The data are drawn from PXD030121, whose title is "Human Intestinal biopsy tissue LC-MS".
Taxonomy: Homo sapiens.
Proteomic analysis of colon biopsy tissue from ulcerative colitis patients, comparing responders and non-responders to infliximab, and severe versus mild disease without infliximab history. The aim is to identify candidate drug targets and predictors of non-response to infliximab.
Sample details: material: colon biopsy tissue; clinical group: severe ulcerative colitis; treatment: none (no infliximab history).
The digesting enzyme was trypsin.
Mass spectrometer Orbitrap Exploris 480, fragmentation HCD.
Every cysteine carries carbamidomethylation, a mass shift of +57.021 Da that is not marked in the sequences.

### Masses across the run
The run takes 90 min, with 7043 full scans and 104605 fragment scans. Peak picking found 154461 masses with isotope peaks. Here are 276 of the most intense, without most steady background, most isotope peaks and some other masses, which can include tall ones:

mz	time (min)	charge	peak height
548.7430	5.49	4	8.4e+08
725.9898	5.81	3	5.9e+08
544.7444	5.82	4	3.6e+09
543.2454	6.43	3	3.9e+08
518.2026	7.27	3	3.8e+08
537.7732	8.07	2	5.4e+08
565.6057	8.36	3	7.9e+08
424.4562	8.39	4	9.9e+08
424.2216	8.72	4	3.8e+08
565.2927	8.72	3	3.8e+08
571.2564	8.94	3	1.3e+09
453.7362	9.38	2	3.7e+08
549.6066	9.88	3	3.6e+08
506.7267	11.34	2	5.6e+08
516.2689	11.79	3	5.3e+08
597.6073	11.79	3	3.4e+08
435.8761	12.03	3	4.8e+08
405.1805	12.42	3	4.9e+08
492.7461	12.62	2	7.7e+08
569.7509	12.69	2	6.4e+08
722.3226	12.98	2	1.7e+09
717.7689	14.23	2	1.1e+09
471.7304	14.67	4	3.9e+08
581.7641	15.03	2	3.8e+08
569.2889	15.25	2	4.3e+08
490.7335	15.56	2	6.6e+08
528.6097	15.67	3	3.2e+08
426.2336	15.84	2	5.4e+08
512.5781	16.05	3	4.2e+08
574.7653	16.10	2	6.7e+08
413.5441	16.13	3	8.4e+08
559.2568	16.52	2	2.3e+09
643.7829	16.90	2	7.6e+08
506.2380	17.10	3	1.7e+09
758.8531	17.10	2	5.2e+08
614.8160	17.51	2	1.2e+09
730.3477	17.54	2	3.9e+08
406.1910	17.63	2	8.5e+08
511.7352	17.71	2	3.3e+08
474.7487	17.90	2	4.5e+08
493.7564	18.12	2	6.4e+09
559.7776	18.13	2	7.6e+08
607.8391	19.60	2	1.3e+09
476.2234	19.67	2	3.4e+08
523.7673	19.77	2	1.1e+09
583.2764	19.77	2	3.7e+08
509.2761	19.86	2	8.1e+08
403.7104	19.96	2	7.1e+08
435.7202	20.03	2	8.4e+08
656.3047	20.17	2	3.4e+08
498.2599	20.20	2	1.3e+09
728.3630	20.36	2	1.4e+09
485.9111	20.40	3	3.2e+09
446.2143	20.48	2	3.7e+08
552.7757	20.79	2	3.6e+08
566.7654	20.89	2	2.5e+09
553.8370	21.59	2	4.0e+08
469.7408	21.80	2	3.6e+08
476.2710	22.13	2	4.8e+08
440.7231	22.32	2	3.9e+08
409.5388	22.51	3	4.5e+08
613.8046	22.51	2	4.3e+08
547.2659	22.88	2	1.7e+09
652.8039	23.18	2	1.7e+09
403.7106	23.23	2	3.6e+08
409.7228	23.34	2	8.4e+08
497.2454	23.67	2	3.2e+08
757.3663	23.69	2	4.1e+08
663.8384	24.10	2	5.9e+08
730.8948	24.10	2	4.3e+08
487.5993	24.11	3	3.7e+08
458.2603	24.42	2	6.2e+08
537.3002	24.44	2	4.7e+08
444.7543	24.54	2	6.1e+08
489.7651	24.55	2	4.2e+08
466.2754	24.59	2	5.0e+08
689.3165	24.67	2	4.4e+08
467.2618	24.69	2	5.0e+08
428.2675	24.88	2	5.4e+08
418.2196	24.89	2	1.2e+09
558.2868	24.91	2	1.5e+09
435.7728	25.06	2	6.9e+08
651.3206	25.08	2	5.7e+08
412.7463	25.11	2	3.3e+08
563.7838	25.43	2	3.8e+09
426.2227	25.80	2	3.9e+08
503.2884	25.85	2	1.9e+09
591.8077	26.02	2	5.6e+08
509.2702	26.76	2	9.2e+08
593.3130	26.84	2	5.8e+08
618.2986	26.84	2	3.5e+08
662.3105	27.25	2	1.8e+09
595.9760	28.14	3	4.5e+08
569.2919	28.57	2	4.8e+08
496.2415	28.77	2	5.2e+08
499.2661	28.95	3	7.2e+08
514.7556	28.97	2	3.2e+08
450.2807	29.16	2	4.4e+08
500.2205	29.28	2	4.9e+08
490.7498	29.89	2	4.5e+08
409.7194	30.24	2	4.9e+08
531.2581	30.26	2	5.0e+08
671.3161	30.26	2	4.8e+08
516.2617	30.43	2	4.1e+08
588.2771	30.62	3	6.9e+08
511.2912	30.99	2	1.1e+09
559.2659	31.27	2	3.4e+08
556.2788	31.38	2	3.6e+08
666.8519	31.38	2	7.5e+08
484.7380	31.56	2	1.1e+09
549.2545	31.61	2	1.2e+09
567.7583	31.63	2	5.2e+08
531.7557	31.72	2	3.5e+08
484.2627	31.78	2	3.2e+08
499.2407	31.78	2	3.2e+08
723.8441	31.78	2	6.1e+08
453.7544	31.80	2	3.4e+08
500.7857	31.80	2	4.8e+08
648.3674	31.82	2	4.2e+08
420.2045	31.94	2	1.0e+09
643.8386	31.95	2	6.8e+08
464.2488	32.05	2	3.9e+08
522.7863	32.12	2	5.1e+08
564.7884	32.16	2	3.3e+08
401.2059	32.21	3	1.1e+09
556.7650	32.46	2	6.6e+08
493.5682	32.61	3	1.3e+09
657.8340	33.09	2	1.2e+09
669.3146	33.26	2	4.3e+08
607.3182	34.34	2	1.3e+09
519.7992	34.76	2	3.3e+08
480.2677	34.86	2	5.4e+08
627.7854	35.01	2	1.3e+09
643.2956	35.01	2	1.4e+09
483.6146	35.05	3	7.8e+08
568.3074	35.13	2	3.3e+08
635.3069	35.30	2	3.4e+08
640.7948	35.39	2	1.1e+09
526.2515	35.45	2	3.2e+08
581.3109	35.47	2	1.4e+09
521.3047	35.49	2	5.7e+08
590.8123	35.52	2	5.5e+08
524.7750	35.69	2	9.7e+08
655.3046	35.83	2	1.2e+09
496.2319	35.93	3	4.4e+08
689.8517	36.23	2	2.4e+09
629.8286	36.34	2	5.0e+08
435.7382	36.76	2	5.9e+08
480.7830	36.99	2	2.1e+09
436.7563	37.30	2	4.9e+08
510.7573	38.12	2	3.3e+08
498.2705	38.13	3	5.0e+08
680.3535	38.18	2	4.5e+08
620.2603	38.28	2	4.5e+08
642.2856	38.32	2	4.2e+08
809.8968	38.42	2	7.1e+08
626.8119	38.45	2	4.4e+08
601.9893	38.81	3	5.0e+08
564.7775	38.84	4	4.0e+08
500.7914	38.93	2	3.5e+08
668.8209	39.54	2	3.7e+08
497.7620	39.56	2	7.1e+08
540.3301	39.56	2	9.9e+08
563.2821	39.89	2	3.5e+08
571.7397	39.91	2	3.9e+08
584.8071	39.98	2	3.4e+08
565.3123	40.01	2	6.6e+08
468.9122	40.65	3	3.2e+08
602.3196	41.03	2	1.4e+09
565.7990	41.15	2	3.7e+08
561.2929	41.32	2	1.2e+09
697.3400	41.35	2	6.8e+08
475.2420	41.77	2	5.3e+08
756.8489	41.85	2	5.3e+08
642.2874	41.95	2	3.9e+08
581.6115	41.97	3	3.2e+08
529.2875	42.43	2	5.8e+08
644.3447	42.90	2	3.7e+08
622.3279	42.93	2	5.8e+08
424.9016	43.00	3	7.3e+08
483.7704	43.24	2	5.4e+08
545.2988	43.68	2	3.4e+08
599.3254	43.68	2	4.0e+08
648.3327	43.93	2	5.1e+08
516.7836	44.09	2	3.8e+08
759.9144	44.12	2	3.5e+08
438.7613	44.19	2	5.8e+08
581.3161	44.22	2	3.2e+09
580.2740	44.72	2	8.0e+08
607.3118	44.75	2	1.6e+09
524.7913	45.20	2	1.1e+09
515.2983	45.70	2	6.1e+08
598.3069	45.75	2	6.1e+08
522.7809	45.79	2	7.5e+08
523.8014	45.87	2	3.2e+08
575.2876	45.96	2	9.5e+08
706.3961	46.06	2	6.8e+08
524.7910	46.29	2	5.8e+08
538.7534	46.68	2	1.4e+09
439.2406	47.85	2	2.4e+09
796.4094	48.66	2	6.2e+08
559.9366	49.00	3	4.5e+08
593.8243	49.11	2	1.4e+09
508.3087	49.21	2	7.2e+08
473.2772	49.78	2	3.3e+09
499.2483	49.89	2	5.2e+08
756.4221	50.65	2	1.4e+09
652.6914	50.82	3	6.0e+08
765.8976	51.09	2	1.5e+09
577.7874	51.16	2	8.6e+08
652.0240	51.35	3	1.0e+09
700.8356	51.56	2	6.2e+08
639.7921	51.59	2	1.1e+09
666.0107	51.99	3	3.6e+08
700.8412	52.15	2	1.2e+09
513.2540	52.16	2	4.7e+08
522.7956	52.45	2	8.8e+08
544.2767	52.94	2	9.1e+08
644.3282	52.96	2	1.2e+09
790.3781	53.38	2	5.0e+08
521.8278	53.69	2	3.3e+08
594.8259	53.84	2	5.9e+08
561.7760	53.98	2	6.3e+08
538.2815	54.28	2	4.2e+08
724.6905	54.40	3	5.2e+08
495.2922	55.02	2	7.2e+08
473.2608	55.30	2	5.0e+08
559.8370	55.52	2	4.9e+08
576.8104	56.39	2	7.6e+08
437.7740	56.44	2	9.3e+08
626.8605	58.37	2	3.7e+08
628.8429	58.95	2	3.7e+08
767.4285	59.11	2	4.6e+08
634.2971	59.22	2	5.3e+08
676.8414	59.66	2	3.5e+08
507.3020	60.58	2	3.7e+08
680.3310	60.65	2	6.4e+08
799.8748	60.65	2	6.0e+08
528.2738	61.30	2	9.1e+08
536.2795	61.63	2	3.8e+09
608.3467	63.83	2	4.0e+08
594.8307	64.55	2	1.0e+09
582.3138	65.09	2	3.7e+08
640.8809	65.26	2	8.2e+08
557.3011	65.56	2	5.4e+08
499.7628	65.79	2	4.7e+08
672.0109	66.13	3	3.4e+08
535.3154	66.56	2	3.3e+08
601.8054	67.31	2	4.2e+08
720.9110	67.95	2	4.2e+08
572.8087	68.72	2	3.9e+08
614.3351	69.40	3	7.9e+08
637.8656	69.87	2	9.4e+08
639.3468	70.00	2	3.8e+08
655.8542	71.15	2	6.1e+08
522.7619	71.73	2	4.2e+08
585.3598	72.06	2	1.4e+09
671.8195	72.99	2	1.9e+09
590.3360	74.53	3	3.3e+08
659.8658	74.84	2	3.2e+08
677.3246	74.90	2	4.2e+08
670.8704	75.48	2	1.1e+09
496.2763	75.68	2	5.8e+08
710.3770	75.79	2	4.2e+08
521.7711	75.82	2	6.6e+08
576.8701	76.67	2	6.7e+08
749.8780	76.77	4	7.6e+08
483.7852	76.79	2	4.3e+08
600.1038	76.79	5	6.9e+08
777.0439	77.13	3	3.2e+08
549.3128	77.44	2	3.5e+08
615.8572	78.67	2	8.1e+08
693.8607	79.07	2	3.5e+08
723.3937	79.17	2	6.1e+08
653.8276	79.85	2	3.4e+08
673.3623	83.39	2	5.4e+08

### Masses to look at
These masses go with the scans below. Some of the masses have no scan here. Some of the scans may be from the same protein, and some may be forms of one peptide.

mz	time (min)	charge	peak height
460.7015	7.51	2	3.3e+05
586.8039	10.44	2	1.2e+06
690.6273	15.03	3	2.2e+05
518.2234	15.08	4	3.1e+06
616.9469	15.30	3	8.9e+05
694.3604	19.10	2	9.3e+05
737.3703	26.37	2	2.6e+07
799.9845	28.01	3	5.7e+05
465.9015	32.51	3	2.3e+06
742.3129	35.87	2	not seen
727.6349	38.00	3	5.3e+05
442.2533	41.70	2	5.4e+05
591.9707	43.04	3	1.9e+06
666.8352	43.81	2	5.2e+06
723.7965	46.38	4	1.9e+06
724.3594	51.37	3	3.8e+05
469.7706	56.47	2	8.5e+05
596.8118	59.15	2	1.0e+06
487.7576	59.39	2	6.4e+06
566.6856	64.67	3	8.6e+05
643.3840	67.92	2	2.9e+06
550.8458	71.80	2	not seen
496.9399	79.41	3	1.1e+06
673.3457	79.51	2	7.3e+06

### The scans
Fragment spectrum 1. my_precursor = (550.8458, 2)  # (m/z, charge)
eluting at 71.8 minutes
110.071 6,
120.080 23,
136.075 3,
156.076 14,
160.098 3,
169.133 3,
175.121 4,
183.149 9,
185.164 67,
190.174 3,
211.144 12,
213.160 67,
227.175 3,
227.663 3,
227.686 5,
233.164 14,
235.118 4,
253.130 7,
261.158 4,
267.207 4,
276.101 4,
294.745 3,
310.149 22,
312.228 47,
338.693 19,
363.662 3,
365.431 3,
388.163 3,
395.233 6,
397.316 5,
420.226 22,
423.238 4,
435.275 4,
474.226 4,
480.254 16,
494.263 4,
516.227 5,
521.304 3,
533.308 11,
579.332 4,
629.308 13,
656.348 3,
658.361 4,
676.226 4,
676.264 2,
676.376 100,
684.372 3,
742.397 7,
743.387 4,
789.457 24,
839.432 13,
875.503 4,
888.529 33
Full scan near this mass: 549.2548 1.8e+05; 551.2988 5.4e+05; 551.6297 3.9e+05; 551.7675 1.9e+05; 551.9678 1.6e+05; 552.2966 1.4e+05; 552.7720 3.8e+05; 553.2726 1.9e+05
Ion assignments: 156.076 y1, 253.130 y2, 310.149 y3, 423.238 y4, 480.254 y5, 579.332 y6, 676.376 y7, 338.693 y7^2, 789.457 y8, 395.233 y8^2, 888.529 y9, 213.160 b2, 312.228 b3, 235.118 y2-18, 185.164 a2, 183.149 int. IP-28, 211.144 int. IP, 521.304 int. PVGIGP, 110.071 Imm-H
Call: VIVIPVGIGPH - 99%

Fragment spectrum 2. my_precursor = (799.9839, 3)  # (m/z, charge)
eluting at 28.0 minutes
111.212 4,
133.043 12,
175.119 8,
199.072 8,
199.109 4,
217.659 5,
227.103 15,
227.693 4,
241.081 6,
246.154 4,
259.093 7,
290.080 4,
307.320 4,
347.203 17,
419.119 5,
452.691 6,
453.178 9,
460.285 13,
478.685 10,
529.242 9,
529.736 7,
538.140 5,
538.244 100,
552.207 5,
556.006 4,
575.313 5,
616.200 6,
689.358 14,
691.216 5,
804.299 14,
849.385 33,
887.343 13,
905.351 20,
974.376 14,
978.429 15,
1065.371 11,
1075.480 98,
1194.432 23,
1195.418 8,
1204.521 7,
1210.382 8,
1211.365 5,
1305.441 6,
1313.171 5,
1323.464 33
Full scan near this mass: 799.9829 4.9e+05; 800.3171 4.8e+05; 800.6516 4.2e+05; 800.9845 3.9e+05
Ion assignments: 175.119 y1, 246.154 y2, 347.203 y3, 460.285 y4, 575.313 y5, 689.358 y6, 849.385 y7, 978.429 y8, 1075.480 y9, 538.244 y9^2, 1204.521 y10, 529.242 b5, 804.299 b7, 905.351 b8, 1065.371 b9, 1194.432 b10, 1323.464 b11, 529.736 y9-17^2, 887.343 b8-18, 1305.441 b11-18, 199.109 int. EP-28, 227.103 int. EP, 241.081 int. EE-18, 259.093 int. EE, 290.080 int. CE, 419.119 int. CEE, 616.200 int. PECND, 691.216 int. PGTCCD, 133.043 Imm-C(cam)
Call: IPGTCCDTCEEPECNDITAR - 98%

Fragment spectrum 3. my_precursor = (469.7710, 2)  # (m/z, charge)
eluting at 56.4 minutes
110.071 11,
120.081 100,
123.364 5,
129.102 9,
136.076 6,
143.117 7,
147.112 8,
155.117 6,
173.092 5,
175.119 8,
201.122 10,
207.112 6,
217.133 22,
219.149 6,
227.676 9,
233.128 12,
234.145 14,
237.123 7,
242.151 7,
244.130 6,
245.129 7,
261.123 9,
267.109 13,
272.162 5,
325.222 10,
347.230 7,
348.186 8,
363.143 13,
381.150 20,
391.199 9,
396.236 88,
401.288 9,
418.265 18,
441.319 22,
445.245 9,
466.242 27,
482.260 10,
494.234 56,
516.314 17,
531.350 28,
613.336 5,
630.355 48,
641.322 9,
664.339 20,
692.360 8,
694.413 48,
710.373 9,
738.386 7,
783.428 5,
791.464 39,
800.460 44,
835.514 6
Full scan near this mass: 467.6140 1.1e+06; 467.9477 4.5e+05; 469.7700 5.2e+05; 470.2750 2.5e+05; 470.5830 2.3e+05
Ion assignments: 147.112 y1, 234.145 y2, 347.230 y3, 418.265 y4, 531.350 y5, 694.413 y6, 791.464 y7, 396.236 y7^2, 245.129 b2, 129.102 y1-18, 201.122 y4-17^2, 217.133 a2, 233.128 int. PY-28, 261.123 int. PY, 272.162 int. ALS, 445.245 int. PYLA, 120.081 Imm-F, 136.076 Imm-Y
Call: FPYLALSK - 99%
Further peaks fit a co-eluting peptide: HENIIGINDIIR (3+, m/z 469.60): 175.119 y1, 267.109 b2, 381.150 b3, 401.288 y3, 494.234 b4, 516.314 y4, 630.355 y5, 664.339 b6, 800.460 y7

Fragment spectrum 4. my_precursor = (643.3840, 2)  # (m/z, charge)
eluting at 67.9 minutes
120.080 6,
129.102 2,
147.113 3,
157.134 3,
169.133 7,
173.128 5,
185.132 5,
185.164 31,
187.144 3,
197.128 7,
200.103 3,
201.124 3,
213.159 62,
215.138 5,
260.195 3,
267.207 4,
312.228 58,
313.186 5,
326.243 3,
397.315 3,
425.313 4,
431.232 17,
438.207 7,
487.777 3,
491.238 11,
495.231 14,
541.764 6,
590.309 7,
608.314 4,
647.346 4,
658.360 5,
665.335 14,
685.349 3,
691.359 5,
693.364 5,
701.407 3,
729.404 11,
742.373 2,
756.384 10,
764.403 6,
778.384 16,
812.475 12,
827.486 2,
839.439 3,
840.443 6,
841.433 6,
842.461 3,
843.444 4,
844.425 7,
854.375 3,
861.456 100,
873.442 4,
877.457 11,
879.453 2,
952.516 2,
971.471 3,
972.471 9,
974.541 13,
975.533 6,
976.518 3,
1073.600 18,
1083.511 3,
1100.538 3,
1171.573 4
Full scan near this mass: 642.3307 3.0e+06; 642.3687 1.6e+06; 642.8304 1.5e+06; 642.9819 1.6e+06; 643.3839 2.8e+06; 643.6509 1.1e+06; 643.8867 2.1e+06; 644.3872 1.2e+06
Relative to scan 1, the neutral mass is about 185.08 Da heavier. Recurring here: that scan's b2 and b3. Moved by the same mass: scan 1's y2 to 438.207 (y4 here), y3 to 495.231 (y5 here), y4 to 608.314 (y6 here), y5 to 665.335 (y7 here), y6 to 764.403 (y8 here).
Ion assignments: 438.207 y4, 495.231 y5, 608.314 y6, 665.335 y7, 764.403 y8, 861.456 y9, 431.232 y9^2, 974.541 y10, 487.777 y10^2, 1073.600 y11, 213.159 b2, 312.228 b3, 425.313 b4, 844.425 y9-17, 185.164 a2, 397.315 a4, 169.133 int. PV-28, 197.128 int. PV, 326.243 int. IVI
Call: VIVIPVGIGPHAN - 99%

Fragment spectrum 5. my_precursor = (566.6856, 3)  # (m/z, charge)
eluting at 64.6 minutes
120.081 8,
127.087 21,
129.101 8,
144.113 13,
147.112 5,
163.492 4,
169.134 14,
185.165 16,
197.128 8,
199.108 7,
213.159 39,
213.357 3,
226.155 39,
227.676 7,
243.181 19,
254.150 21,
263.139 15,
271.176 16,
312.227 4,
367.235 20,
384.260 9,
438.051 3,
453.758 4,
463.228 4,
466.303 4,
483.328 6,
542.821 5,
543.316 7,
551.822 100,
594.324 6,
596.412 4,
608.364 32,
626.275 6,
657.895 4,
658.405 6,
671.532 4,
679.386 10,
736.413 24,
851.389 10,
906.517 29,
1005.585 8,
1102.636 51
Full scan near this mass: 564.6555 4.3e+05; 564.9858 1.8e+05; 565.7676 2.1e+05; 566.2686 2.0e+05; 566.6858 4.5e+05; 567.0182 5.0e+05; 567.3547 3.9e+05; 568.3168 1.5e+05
Ion assignments: 147.112 y1, 679.386 y6, 736.413 y7, 906.517 y9, 453.758 y9^2, 1005.585 y10, 1102.636 y11, 551.822 y11^2, 608.364 y12^2, 657.895 y13^2, 271.176 b2, 384.260 b3, 483.328 b4, 596.412 b5, 129.101 y1-18, 254.150 b2-17, 127.087 b2-18^2, 367.235 b3-17, 466.303 b4-17, 144.113 a1, 243.181 a2, 169.134 int. PV-28, 185.165 int. VI-28, 197.128 int. PV, 213.159 int. VI, 312.227 int. VIV
Call: K(+43.01)VIVIPVGIGPHANLK - 90%

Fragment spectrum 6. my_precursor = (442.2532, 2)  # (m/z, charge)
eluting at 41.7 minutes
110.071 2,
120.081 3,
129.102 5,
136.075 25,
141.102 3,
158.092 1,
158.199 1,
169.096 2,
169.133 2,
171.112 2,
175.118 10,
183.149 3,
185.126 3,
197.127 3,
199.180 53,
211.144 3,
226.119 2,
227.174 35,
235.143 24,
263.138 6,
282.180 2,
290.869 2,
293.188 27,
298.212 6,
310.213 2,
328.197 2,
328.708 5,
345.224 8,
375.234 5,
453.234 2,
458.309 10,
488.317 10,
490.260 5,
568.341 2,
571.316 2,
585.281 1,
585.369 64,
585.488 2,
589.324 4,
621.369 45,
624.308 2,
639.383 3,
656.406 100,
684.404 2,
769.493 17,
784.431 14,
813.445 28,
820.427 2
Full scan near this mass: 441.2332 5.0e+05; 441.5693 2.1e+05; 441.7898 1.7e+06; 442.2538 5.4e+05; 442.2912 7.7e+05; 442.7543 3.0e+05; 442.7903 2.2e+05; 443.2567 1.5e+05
Ion assignments: 175.118 y1, 345.224 y3, 458.309 y4, 621.369 y5, 784.431 y6, 263.138 b2, 158.092 y1-17, 328.197 y3-17, 235.143 a2, 136.075 Imm-Y
Call: VYYLGIR - 99%
Further peaks fit a co-eluting peptide: IIAPLVTR (2+, m/z 441.79): 227.174 b2, 298.212 b3, 375.234 y3, 488.317 y4, 585.369 y5, 656.406 y6, 769.493 y7

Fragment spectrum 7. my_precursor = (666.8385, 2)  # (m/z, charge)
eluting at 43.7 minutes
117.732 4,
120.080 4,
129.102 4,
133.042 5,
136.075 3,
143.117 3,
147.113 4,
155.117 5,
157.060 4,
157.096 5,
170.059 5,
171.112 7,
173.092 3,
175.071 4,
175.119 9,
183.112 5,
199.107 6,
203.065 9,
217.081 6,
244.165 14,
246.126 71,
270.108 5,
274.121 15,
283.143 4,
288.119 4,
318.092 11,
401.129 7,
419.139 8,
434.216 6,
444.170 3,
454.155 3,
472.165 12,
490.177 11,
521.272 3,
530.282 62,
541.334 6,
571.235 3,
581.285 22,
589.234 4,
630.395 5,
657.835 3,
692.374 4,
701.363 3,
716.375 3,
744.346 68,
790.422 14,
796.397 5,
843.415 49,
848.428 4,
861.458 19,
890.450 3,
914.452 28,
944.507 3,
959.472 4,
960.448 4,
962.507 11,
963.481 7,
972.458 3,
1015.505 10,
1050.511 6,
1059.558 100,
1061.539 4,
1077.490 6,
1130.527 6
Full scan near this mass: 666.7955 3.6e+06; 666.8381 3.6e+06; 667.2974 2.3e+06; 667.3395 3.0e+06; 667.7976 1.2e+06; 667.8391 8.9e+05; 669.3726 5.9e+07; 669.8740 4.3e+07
Ion assignments: 175.119 y1, 630.395 y5, 790.422 y6, 861.458 y7, 962.507 y8, 1059.558 y9, 530.282 y9^2, 274.121 b2, 521.272 y9-18^2, 133.042 a1, 246.126 a2, 657.835 prec-18^2, 171.112 int. PT-28, 173.092 int. TA, 199.107 int. PT
Call: CLPTACTIQLR - 99%

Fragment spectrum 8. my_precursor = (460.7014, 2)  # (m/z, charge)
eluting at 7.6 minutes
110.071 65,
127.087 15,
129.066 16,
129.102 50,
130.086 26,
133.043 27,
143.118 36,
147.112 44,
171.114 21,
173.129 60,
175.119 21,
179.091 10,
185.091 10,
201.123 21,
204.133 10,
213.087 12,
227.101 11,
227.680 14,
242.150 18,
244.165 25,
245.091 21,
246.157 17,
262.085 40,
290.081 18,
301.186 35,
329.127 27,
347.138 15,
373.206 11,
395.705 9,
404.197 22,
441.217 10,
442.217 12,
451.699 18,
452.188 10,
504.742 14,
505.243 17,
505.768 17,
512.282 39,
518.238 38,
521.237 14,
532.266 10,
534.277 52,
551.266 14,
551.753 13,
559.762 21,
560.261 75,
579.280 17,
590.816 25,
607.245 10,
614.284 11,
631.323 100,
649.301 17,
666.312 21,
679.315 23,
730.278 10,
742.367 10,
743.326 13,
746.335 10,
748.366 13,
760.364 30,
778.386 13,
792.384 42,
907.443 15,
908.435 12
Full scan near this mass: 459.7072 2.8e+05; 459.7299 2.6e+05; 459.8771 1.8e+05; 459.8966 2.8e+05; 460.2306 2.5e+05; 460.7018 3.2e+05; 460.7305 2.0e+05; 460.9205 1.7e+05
Ion assignments: 147.112 y1, 244.165 y2, 404.197 y3, 518.238 y4, 631.323 y5, 760.364 y6, 290.081 b2, 129.102 y1-18, 130.086 y1-17, 133.043 a1, 262.085 a2, 451.699 prec-18^2, 452.188 prec-17^2
Call: CELNCPK - 99%
Further peaks fit a co-eluting peptide: AGIQTEEHPNPGK (3+, m/z 459.90): 129.066 b2, 204.133 y2, 242.150 b3, 301.186 y3, 512.282 y5, 778.386 y7

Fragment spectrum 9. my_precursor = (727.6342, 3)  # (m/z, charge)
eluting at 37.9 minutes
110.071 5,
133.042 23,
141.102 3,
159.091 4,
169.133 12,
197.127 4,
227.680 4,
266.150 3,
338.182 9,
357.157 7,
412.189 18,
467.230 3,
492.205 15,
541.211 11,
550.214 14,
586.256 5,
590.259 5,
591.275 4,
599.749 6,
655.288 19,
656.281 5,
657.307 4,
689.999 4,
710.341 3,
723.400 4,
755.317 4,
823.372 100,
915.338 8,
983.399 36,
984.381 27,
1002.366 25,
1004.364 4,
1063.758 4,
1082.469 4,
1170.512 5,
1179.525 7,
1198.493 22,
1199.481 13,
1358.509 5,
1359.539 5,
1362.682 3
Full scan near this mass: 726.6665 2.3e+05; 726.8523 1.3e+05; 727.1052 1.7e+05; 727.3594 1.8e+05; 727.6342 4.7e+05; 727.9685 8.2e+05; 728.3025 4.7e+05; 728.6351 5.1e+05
Ion assignments: 338.182 y2, 467.230 y3, 655.288 y5, 823.372 y7, 412.189 y7^2, 983.399 y8, 492.205 y8^2, 1082.469 y9, 1179.525 y10, 590.259 y10^2, 755.317 b7, 915.338 b8, 1002.366 b9, 550.214 b10^2, 1198.493 b11, 599.749 b11^2, 1358.509 b12, 541.211 b10-18^2, 169.133 int. PV-28, 197.127 int. PV, 357.157 int. PVC, 110.071 Imm-H, 133.042 Imm-C(cam), 159.091 Imm-W
Call: GWTDHSACSPVCPAGMEYR - 99%

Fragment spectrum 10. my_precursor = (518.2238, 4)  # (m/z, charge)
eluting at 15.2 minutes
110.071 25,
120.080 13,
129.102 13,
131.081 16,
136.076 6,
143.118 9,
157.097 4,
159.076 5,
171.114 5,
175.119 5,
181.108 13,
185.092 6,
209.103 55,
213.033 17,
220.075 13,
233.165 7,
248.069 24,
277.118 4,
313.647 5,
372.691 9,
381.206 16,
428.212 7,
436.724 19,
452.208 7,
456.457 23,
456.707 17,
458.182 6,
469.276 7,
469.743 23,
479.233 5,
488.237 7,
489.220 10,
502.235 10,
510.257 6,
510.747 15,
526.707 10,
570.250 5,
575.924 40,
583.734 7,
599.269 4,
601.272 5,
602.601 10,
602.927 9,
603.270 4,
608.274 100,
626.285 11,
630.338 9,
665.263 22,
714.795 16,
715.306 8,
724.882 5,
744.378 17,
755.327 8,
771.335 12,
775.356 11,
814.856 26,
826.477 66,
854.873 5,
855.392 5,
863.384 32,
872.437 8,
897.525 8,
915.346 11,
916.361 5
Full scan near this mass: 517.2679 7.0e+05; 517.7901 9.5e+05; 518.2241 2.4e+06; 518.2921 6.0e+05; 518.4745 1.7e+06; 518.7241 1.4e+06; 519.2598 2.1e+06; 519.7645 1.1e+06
Ion assignments: 175.119 y1, 489.220 y4, 626.285 y5, 313.647 y5^2, 755.327 y6, 915.346 y7, 458.182 y7^2, 526.707 y8^2, 583.734 y9^2, 665.263 y10^2, 714.795 y11^2, 771.335 y12^2, 814.856 y13^2, 863.384 y14^2, 575.924 y14^3, 608.274 y15^3, 456.457 y15^4, 248.069 b2, 854.873 y14-17^2, 220.075 a2, 157.097 int. PS-28, 185.092 int. PS, 110.071 Imm-H, 136.076 Imm-Y, 456.707 y15^4 M+1
Call: SCPPSLVYNHCEHGCPR - 99%

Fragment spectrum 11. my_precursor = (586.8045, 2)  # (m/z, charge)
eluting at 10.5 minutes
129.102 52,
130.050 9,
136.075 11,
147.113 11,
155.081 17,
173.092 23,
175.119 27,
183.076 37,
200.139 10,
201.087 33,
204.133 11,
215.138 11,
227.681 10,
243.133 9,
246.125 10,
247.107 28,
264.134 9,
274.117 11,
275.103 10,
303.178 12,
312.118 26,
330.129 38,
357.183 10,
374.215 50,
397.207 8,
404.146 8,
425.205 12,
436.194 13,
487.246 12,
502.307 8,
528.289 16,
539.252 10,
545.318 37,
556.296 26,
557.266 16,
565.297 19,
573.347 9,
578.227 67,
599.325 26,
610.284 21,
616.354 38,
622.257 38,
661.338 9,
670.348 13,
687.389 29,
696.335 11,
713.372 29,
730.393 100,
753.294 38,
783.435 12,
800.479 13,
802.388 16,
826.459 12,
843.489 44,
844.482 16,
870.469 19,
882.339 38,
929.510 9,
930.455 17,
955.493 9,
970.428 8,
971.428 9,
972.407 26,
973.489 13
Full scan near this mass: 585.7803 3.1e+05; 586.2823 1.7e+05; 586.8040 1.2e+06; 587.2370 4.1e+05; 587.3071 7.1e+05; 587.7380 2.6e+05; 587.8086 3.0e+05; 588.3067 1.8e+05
Ion assignments: 175.119 y1, 303.178 y2, 374.215 y3, 545.318 y4, 616.354 y5, 730.393 y6, 843.489 y7, 201.087 b2, 330.129 b3, 557.266 b5, 357.183 y3-17, 528.289 y4-17, 599.325 y5-17, 713.372 y6-17, 826.459 y7-17, 955.493 y8-17, 183.076 b2-18, 312.118 b3-18, 425.205 b4-18, 539.252 b5-18, 610.284 b6-18, 173.092 a2, 215.138 int. EL-28, 243.133 int. EL
Call: EAELNAK(+43.01)AQR - 90%

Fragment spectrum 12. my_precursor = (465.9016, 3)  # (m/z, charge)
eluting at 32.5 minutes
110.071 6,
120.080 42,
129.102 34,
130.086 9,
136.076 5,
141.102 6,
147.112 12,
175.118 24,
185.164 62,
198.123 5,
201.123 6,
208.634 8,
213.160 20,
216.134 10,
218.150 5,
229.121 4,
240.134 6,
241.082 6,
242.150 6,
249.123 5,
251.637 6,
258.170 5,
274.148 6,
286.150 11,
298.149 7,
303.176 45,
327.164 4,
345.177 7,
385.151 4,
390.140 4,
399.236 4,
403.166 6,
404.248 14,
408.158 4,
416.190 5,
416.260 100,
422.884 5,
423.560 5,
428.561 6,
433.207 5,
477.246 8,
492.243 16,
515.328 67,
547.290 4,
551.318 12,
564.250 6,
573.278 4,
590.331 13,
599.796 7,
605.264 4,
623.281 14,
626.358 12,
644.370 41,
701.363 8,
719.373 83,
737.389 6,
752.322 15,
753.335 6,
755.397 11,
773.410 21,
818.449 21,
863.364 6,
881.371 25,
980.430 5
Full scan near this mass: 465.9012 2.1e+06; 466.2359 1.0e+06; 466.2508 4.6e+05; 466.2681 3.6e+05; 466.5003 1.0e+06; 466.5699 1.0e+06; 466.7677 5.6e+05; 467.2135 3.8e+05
Ion assignments: 175.118 y1, 303.176 y2, 416.260 y3, 208.634 y3^2, 515.328 y4, 258.170 y4^2, 644.370 y5, 773.410 y6, 216.134 b2, 345.177 b3, 492.243 b4, 623.281 b5, 752.322 b6, 881.371 b7, 980.430 b8, 286.150 y2-17, 399.236 y3-17, 626.358 y5-18, 755.397 y6-18, 198.123 b2-18, 327.164 b3-18, 863.364 b7-18, 185.164 int. VI-28, 213.160 int. VI, 242.150 int. IQ, 408.158 int. EFM, 120.080 Imm-F
Call: SKEFMEEVIQR - 98%

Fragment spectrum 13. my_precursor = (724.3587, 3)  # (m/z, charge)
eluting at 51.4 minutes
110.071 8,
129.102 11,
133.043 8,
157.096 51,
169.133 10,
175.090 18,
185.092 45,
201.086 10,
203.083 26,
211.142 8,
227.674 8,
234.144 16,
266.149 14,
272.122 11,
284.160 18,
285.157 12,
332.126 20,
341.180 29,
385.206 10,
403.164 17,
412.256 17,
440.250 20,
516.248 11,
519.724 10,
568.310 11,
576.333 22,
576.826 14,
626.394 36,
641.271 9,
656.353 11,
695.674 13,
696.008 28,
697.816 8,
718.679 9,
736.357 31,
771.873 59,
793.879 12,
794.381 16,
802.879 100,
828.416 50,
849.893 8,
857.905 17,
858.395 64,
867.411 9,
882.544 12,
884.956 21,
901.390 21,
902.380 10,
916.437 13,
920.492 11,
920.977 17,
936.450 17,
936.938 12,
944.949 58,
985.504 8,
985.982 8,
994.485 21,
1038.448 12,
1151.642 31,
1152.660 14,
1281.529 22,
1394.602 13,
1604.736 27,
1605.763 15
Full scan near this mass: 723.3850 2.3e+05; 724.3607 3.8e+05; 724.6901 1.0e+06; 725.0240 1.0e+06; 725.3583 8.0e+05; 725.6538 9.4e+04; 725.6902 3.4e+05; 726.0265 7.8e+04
Ion assignments: 626.394 y6, 882.544 y8, 1151.642 y11, 576.333 y11^2, 656.353 y12^2, 736.357 y13^2, 771.873 y14^2, 828.416 y15^2, 884.956 y16^2, 920.492 y17^2, 203.083 b2, 332.126 b3, 403.164 b4, 516.248 b5, 175.090 a2, 718.679 prec-17^3, 272.122 int. AEA, 385.206 int. AEAL, 133.043 Imm-C(cam)
Call: MAEALLACCPGDQKPGILAR - 99%

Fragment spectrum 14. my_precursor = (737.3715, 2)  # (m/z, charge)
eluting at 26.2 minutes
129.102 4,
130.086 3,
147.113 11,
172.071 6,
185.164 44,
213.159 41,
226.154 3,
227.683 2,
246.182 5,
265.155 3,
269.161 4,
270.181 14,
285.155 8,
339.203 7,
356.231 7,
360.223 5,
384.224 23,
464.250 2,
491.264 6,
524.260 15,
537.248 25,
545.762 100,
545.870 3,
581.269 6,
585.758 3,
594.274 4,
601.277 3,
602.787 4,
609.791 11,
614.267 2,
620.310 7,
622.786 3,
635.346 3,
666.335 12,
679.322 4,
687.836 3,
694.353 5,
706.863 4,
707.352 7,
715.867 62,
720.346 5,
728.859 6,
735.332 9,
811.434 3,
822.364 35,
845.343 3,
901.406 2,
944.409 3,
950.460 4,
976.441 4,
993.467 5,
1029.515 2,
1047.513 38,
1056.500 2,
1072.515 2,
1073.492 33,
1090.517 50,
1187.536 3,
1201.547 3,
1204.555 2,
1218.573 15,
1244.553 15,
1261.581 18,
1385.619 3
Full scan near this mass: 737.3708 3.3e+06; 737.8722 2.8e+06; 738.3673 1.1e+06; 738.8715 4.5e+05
Ion assignments: 147.113 y1, 246.182 y2, 360.223 y3, 491.264 y4, 620.310 y5, 735.332 y6, 822.364 y7, 993.467 y8, 1090.517 y9, 545.762 y9^2, 1204.555 y10, 602.787 y10^2, 1261.581 y11, 687.836 y12^2, 213.159 b2, 270.181 b3, 384.224 b4, 129.102 y1-18, 130.086 y1-17, 976.441 y8-17, 1072.515 y9-18, 1073.492 y9-17, 537.248 y9-17^2, 1187.536 y10-17, 594.274 y10-17^2, 1244.553 y11-17, 622.786 y11-17^2, 679.322 y12-17^2, 464.250 b5-17, 635.346 b6-17, 185.164 a2, 356.231 a4, 728.859 prec-17^2, 172.071 int. GN, 269.161 int. PK(+43.01), 285.155 int. LGN
Call: VLGNPK(+43.01)SDEMNVK - 90%

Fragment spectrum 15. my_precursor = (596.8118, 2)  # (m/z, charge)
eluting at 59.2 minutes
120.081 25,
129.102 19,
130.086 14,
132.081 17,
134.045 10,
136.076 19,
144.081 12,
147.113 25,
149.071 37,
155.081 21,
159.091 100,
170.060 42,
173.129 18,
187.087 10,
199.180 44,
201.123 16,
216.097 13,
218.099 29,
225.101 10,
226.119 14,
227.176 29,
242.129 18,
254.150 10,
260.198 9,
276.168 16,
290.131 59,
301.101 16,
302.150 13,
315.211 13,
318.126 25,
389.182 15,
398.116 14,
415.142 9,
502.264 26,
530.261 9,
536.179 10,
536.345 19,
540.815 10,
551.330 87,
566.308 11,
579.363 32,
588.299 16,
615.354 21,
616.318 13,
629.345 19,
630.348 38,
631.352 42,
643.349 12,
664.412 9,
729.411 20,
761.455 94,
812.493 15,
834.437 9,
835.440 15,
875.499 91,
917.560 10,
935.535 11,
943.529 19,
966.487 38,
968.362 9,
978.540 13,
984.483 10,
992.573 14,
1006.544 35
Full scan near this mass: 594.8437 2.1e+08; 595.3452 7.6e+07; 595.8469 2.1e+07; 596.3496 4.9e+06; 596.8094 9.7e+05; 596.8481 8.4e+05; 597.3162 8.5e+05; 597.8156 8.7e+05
Ion assignments: 147.113 y1, 260.198 y2, 536.345 y4, 664.412 y5, 761.455 y6, 875.499 y7, 1006.544 y8, 318.126 b2, 129.102 y1-18, 130.086 y1-17, 415.142 b3-17, 290.131 a2, 588.299 prec-17^2, 389.182 int. PQY, 502.264 int. PQYL, 615.354 int. PQYLI, 136.076 Imm-Y, 159.091 Imm-W
Call: WMNPQYLIK - 99%

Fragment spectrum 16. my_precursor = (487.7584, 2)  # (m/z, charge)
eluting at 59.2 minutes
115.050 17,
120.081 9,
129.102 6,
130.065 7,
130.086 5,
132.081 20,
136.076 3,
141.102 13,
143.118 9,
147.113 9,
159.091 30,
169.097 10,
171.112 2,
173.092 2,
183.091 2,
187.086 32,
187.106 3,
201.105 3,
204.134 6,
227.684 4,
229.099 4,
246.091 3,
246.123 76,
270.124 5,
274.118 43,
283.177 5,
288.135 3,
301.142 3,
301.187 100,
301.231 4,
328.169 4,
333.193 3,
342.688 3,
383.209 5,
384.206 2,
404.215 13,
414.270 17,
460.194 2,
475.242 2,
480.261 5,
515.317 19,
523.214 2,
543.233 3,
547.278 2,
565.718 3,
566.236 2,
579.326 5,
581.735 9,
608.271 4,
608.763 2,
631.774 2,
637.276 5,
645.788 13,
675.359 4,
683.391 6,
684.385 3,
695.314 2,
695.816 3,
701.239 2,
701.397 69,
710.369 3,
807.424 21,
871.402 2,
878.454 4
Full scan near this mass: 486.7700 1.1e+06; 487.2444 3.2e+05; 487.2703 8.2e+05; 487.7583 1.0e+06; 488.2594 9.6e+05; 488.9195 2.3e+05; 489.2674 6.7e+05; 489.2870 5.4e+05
Ion assignments: 147.113 y1, 204.134 y2, 301.187 y3, 414.270 y4, 515.317 y5, 701.397 y6, 274.118 b2, 460.194 b3, 129.102 y1-18, 130.086 y1-17, 187.106 y2-17, 283.177 y3-18, 683.391 y6-18, 342.688 y6-17^2, 543.233 b4-18, 246.123 a2, 270.124 int. WT-18, 288.135 int. WT, 159.091 Imm-W
Call: SWWTLPGK - 99%

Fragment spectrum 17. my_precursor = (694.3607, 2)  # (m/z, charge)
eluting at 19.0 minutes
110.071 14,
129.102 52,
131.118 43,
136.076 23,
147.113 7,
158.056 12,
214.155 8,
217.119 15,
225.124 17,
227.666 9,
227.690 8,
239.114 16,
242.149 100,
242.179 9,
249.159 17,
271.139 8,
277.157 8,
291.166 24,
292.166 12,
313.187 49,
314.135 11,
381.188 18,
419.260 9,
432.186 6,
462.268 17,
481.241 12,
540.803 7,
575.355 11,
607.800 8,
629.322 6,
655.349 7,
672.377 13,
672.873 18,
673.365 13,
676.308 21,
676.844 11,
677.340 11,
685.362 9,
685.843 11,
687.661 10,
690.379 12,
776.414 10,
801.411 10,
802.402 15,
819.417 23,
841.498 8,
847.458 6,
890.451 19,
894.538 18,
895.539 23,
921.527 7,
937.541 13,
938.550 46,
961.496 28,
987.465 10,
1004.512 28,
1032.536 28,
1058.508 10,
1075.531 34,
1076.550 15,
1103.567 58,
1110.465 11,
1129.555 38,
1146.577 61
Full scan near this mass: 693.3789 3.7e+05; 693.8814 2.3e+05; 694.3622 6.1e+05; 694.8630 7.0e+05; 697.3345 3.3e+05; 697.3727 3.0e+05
Ion assignments: 147.113 y1, 291.166 y3, 462.268 y4, 575.355 y5, 690.379 y6, 819.417 y7, 890.451 y8, 1004.512 y9, 1075.531 y10, 1146.577 y11, 242.149 b2, 313.187 b3, 129.102 y1-18, 672.377 y6-18, 801.411 y7-18, 802.402 y7-17, 987.465 y9-17, 1058.508 y10-17, 1129.555 y11-17, 225.124 b2-17, 481.241 b5-17, 214.155 a2, 685.362 prec-18^2, 685.843 prec-17^2, 271.139 int. QAA
Call: LQAANAEDIK(+43.01)SGK - 90%

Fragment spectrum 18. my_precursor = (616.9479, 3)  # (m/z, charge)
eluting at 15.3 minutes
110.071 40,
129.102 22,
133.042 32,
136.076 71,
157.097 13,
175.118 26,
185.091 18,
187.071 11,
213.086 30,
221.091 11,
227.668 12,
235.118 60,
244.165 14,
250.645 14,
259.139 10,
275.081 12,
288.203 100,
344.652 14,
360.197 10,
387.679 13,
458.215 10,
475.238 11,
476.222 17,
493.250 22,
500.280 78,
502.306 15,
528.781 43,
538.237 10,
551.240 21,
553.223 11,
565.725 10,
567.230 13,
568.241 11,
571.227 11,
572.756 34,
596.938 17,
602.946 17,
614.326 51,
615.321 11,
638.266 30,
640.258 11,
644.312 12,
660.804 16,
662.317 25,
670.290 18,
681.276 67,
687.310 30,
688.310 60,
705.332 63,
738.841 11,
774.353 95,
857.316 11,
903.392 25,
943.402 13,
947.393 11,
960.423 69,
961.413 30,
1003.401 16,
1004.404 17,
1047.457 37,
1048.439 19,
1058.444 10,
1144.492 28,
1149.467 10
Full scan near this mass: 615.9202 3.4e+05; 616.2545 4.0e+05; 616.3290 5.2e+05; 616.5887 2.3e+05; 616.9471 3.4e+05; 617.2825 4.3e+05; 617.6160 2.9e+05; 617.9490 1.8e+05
Ion assignments: 175.118 y1, 288.203 y2, 500.280 y4, 250.645 y4^2, 614.326 y5, 774.353 y6, 387.679 y6^2, 903.392 y7, 960.423 y8, 1047.457 y9, 1144.492 y10, 572.756 y10^2, 235.118 b2, 493.250 b4, 705.332 b6, 538.237 b10^2, 943.402 y8-17, 670.290 y12-17^2, 475.238 b4-18, 476.222 b4-17, 687.310 b6-18, 688.310 b6-17, 344.652 b6-17^2, 1058.444 b10-17, 157.097 int. PS-28, 185.091 int. PS, 187.071 int. GE, 213.086 int. PD, 259.139 int. SK(+43.01), 275.081 int. CN, 110.071 Imm-H, 133.042 Imm-C(cam)
Call: HPSK(+43.01)PDPSGECNPDLR - 90%

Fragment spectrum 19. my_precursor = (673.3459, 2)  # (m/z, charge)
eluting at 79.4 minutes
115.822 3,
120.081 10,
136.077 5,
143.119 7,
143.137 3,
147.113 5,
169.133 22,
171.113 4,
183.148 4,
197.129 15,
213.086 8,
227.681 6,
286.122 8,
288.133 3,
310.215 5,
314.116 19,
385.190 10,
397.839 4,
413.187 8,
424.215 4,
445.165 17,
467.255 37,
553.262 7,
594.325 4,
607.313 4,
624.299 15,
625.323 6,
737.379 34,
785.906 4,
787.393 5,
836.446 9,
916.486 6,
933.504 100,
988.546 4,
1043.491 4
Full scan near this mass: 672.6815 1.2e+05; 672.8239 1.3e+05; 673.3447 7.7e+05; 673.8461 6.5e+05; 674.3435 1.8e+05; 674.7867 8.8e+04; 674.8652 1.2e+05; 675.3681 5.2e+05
Ion assignments: none
Call: no confident match

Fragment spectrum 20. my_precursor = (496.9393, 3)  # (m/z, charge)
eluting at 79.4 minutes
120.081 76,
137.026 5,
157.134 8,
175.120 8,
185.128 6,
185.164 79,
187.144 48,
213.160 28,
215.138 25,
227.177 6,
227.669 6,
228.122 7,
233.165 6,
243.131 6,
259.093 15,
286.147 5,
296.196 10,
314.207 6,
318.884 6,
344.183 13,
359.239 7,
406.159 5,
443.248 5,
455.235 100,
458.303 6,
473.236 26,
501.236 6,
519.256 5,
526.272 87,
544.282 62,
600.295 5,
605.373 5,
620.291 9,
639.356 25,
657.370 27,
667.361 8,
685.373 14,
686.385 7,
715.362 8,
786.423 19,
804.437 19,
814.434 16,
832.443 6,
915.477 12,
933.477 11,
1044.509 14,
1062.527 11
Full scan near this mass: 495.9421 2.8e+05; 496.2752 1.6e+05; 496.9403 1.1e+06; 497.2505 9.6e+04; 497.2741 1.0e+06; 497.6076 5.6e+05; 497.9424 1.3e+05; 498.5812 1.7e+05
Ion assignments: 175.120 y1, 544.282 y5, 657.370 y6, 804.437 y7, 933.477 y8, 1062.527 y9, 213.160 b2, 314.207 b3, 685.373 b6, 832.443 b7, 286.147 y2-17, 455.235 y4-18, 228.122 y4-18^2, 526.272 y5-18, 639.356 y6-18, 786.423 y7-18, 915.477 y8-18, 1044.509 y9-18, 296.196 b3-18, 667.361 b6-18, 814.434 b7-18, 185.164 a2, 157.134 int. LA-28, 185.128 int. LA, 187.144 int. TL-28, 215.138 int. TL, 259.093 int. EE, 344.183 int. TLE, 406.159 int. EEF, 443.248 int. VTLE, 120.081 Imm-F
Call: LVTLEEFLAST(-18.01)QR - 55% / LVTLEEFLAS(-18.01)TQR - 35%

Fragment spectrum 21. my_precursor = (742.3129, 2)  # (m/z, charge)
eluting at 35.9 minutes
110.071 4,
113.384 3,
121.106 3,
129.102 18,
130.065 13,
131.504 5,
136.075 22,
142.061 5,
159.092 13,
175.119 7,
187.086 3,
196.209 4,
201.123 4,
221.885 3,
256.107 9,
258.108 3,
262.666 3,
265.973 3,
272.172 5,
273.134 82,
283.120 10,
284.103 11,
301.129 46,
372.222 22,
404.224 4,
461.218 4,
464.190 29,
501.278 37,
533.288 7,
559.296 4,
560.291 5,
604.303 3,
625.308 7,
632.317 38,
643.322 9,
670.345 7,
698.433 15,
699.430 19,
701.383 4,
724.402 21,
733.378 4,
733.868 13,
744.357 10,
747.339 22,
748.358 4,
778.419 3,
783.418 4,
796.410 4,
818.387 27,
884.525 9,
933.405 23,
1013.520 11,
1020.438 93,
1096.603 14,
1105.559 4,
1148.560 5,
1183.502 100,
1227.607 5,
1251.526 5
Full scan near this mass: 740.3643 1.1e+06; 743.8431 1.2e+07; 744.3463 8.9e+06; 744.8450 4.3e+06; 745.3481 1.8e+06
Ion assignments: 175.119 y1, 404.224 y4, 501.278 y5, 632.317 y6, 747.339 y7, 818.387 y8, 933.405 y9, 1020.438 y10, 1183.502 y11, 301.129 b2, 464.190 b3, 283.120 b2-18, 284.103 b2-17, 273.134 a2, 136.075 Imm-Y, 159.092 Imm-W
Call: NWYSDADMPASAR - 99%

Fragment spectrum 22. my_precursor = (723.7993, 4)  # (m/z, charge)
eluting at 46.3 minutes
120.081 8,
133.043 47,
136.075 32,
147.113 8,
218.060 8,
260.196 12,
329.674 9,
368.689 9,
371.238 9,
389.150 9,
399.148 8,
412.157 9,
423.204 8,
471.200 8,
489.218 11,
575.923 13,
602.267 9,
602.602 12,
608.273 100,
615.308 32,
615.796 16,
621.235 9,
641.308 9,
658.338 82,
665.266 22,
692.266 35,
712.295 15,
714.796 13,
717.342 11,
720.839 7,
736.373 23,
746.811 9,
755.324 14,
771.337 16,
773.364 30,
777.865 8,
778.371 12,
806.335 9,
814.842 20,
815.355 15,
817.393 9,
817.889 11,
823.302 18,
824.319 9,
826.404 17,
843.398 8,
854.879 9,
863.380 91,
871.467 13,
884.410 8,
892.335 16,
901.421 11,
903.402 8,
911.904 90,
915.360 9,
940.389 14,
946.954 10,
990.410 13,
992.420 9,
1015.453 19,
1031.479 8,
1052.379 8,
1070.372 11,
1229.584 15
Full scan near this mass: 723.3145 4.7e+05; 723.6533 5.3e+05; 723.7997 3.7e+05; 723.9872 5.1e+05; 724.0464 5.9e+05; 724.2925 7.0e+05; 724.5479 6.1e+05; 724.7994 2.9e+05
Compared with scan 10, the neutral mass is about 822.30 Da heavier. Shared peaks include scan 10's y7, y10^2, y11^2, y12^2, y13^2, y14^2, y14^3 and y15^3. Shifted by that mass: that scan's b2 to 1070.372 (b9 here).
Ion assignments: 489.218 y4, 755.324 y6, 915.360 y7, 665.266 y10^2, 714.796 y11^2, 771.337 y12^2, 814.842 y13^2, 863.380 y14^2, 575.923 y14^3, 911.904 y15^2, 608.273 y15^3, 621.235 b5, 692.266 b6, 823.302 b7, 1070.372 b9, 806.335 y13-17^2, 854.879 y14-17^2, 903.402 y15-17^2, 892.335 b8-18, 218.060 int. GC, 120.081 Imm-F, 133.043 Imm-C(cam), 136.075 Imm-Y
Call: TPDFCAMSCPPSLVYNHCEHGCPR - 98%

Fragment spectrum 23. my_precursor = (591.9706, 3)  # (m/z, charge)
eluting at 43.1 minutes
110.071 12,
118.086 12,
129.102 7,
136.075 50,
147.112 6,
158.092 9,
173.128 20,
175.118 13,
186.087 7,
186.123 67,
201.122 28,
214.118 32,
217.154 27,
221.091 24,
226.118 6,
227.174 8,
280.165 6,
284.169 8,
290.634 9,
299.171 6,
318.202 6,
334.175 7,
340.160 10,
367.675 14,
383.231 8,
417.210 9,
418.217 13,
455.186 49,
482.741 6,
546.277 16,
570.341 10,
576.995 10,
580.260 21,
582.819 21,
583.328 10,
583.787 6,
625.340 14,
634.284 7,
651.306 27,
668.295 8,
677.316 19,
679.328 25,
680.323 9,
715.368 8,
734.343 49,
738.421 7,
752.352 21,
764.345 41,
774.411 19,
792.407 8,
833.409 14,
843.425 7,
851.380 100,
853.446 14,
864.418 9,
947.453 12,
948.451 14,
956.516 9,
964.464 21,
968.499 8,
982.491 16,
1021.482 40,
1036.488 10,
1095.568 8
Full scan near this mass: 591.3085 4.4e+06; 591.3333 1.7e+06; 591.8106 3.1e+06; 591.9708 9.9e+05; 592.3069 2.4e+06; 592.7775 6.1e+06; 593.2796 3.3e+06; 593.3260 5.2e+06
Ion assignments: 147.112 y1, 284.169 y2, 625.340 y5, 738.421 y6, 853.446 y7, 982.491 y8, 1095.568 y9, 580.260 b4, 290.634 b4^2, 679.328 b5, 792.407 b6, 1036.488 b8, 129.102 y1-18, 418.217 y7-18^2, 482.741 y8-18^2, 110.071 Imm-H
Call: HWQQVLEDINVQHK - 99%
Further peaks fit a co-eluting peptide: YGLSSMQGWR (2+, m/z 592.78): 175.118 y1, 221.091 b2, 334.175 b3, 546.277 y4, 677.316 y5, 764.345 y6, 851.380 y7, 964.464 y8, 1021.482 y9

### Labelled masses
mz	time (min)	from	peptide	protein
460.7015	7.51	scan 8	CELNCPK	VWF
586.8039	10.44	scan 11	EAELNAK(+43.01)AQR	NUCB1
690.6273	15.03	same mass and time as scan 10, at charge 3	SCPPSLVYNHCEHGCPR	VWF
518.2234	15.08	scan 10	SCPPSLVYNHCEHGCPR	VWF
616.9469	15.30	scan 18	HPSK(+43.01)PDPSGECNPDLR	RBBP4
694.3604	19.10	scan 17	LQAANAEDIK(+43.01)SGK	NUCB1
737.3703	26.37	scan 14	VLGNPK(+43.01)SDEMNVK	MYL6
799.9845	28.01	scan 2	IPGTCCDTCEEPECNDITAR	VWF
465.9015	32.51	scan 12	SKEFMEEVIQR	VWF
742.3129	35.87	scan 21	NWYSDADMPASAR	ALPI
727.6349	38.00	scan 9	GWTDHSACSPVCPAGMEYR	VWF
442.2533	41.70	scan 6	VYYLGIR	HEPH
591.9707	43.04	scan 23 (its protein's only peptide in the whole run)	HWQQVLEDINVQHK	MED28 (rests on one peptide)
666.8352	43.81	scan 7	CLPTACTIQLR	VWF
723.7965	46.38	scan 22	TPDFCAMSCPPSLVYNHCEHGCPR	VWF
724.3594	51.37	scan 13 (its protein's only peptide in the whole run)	MAEALLACCPGDQKPGILAR	SYNE3 (rests on one peptide)
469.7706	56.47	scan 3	FPYLALSK	ALPI
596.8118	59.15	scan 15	WMNPQYLIK	CAPN2
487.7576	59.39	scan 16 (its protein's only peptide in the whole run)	SWWTLPGK	EMP3 (rests on one peptide)
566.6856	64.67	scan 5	K(+43.01)VIVIPVGIGPHANLK	VWF
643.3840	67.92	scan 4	VIVIPVGIGPHAN	VWF
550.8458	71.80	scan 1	VIVIPVGIGPH	VWF
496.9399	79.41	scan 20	LVTLEEFLAST(-18.01)QR (site uncertain)	NUCB1
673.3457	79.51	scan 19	not assigned	-

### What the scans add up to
- Scans 1, 2, 4, 5, 7, 8, 9, 10, 12 and 22: 10 peptides of von Willebrand factor (VWF, P04275). These scans cover residues 284-302, 648-654, 1408-1423, 1517-1527, 2195-2218, 2644-2654 and 2711-2730 of its 2813 residues.
- Scans 3 and 21: 2 peptides of Intestinal-type alkaline phosphatase (ALPI, P09923). These scans cover residues 93-100 and 186-198 of its 528 residues.
- Scans 11, 17 and 20: 3 peptides of Nucleobindin-1 (NUCB1, Q02818). These scans cover residues 72-84, 311-323 and 358-367 of its 461 residues.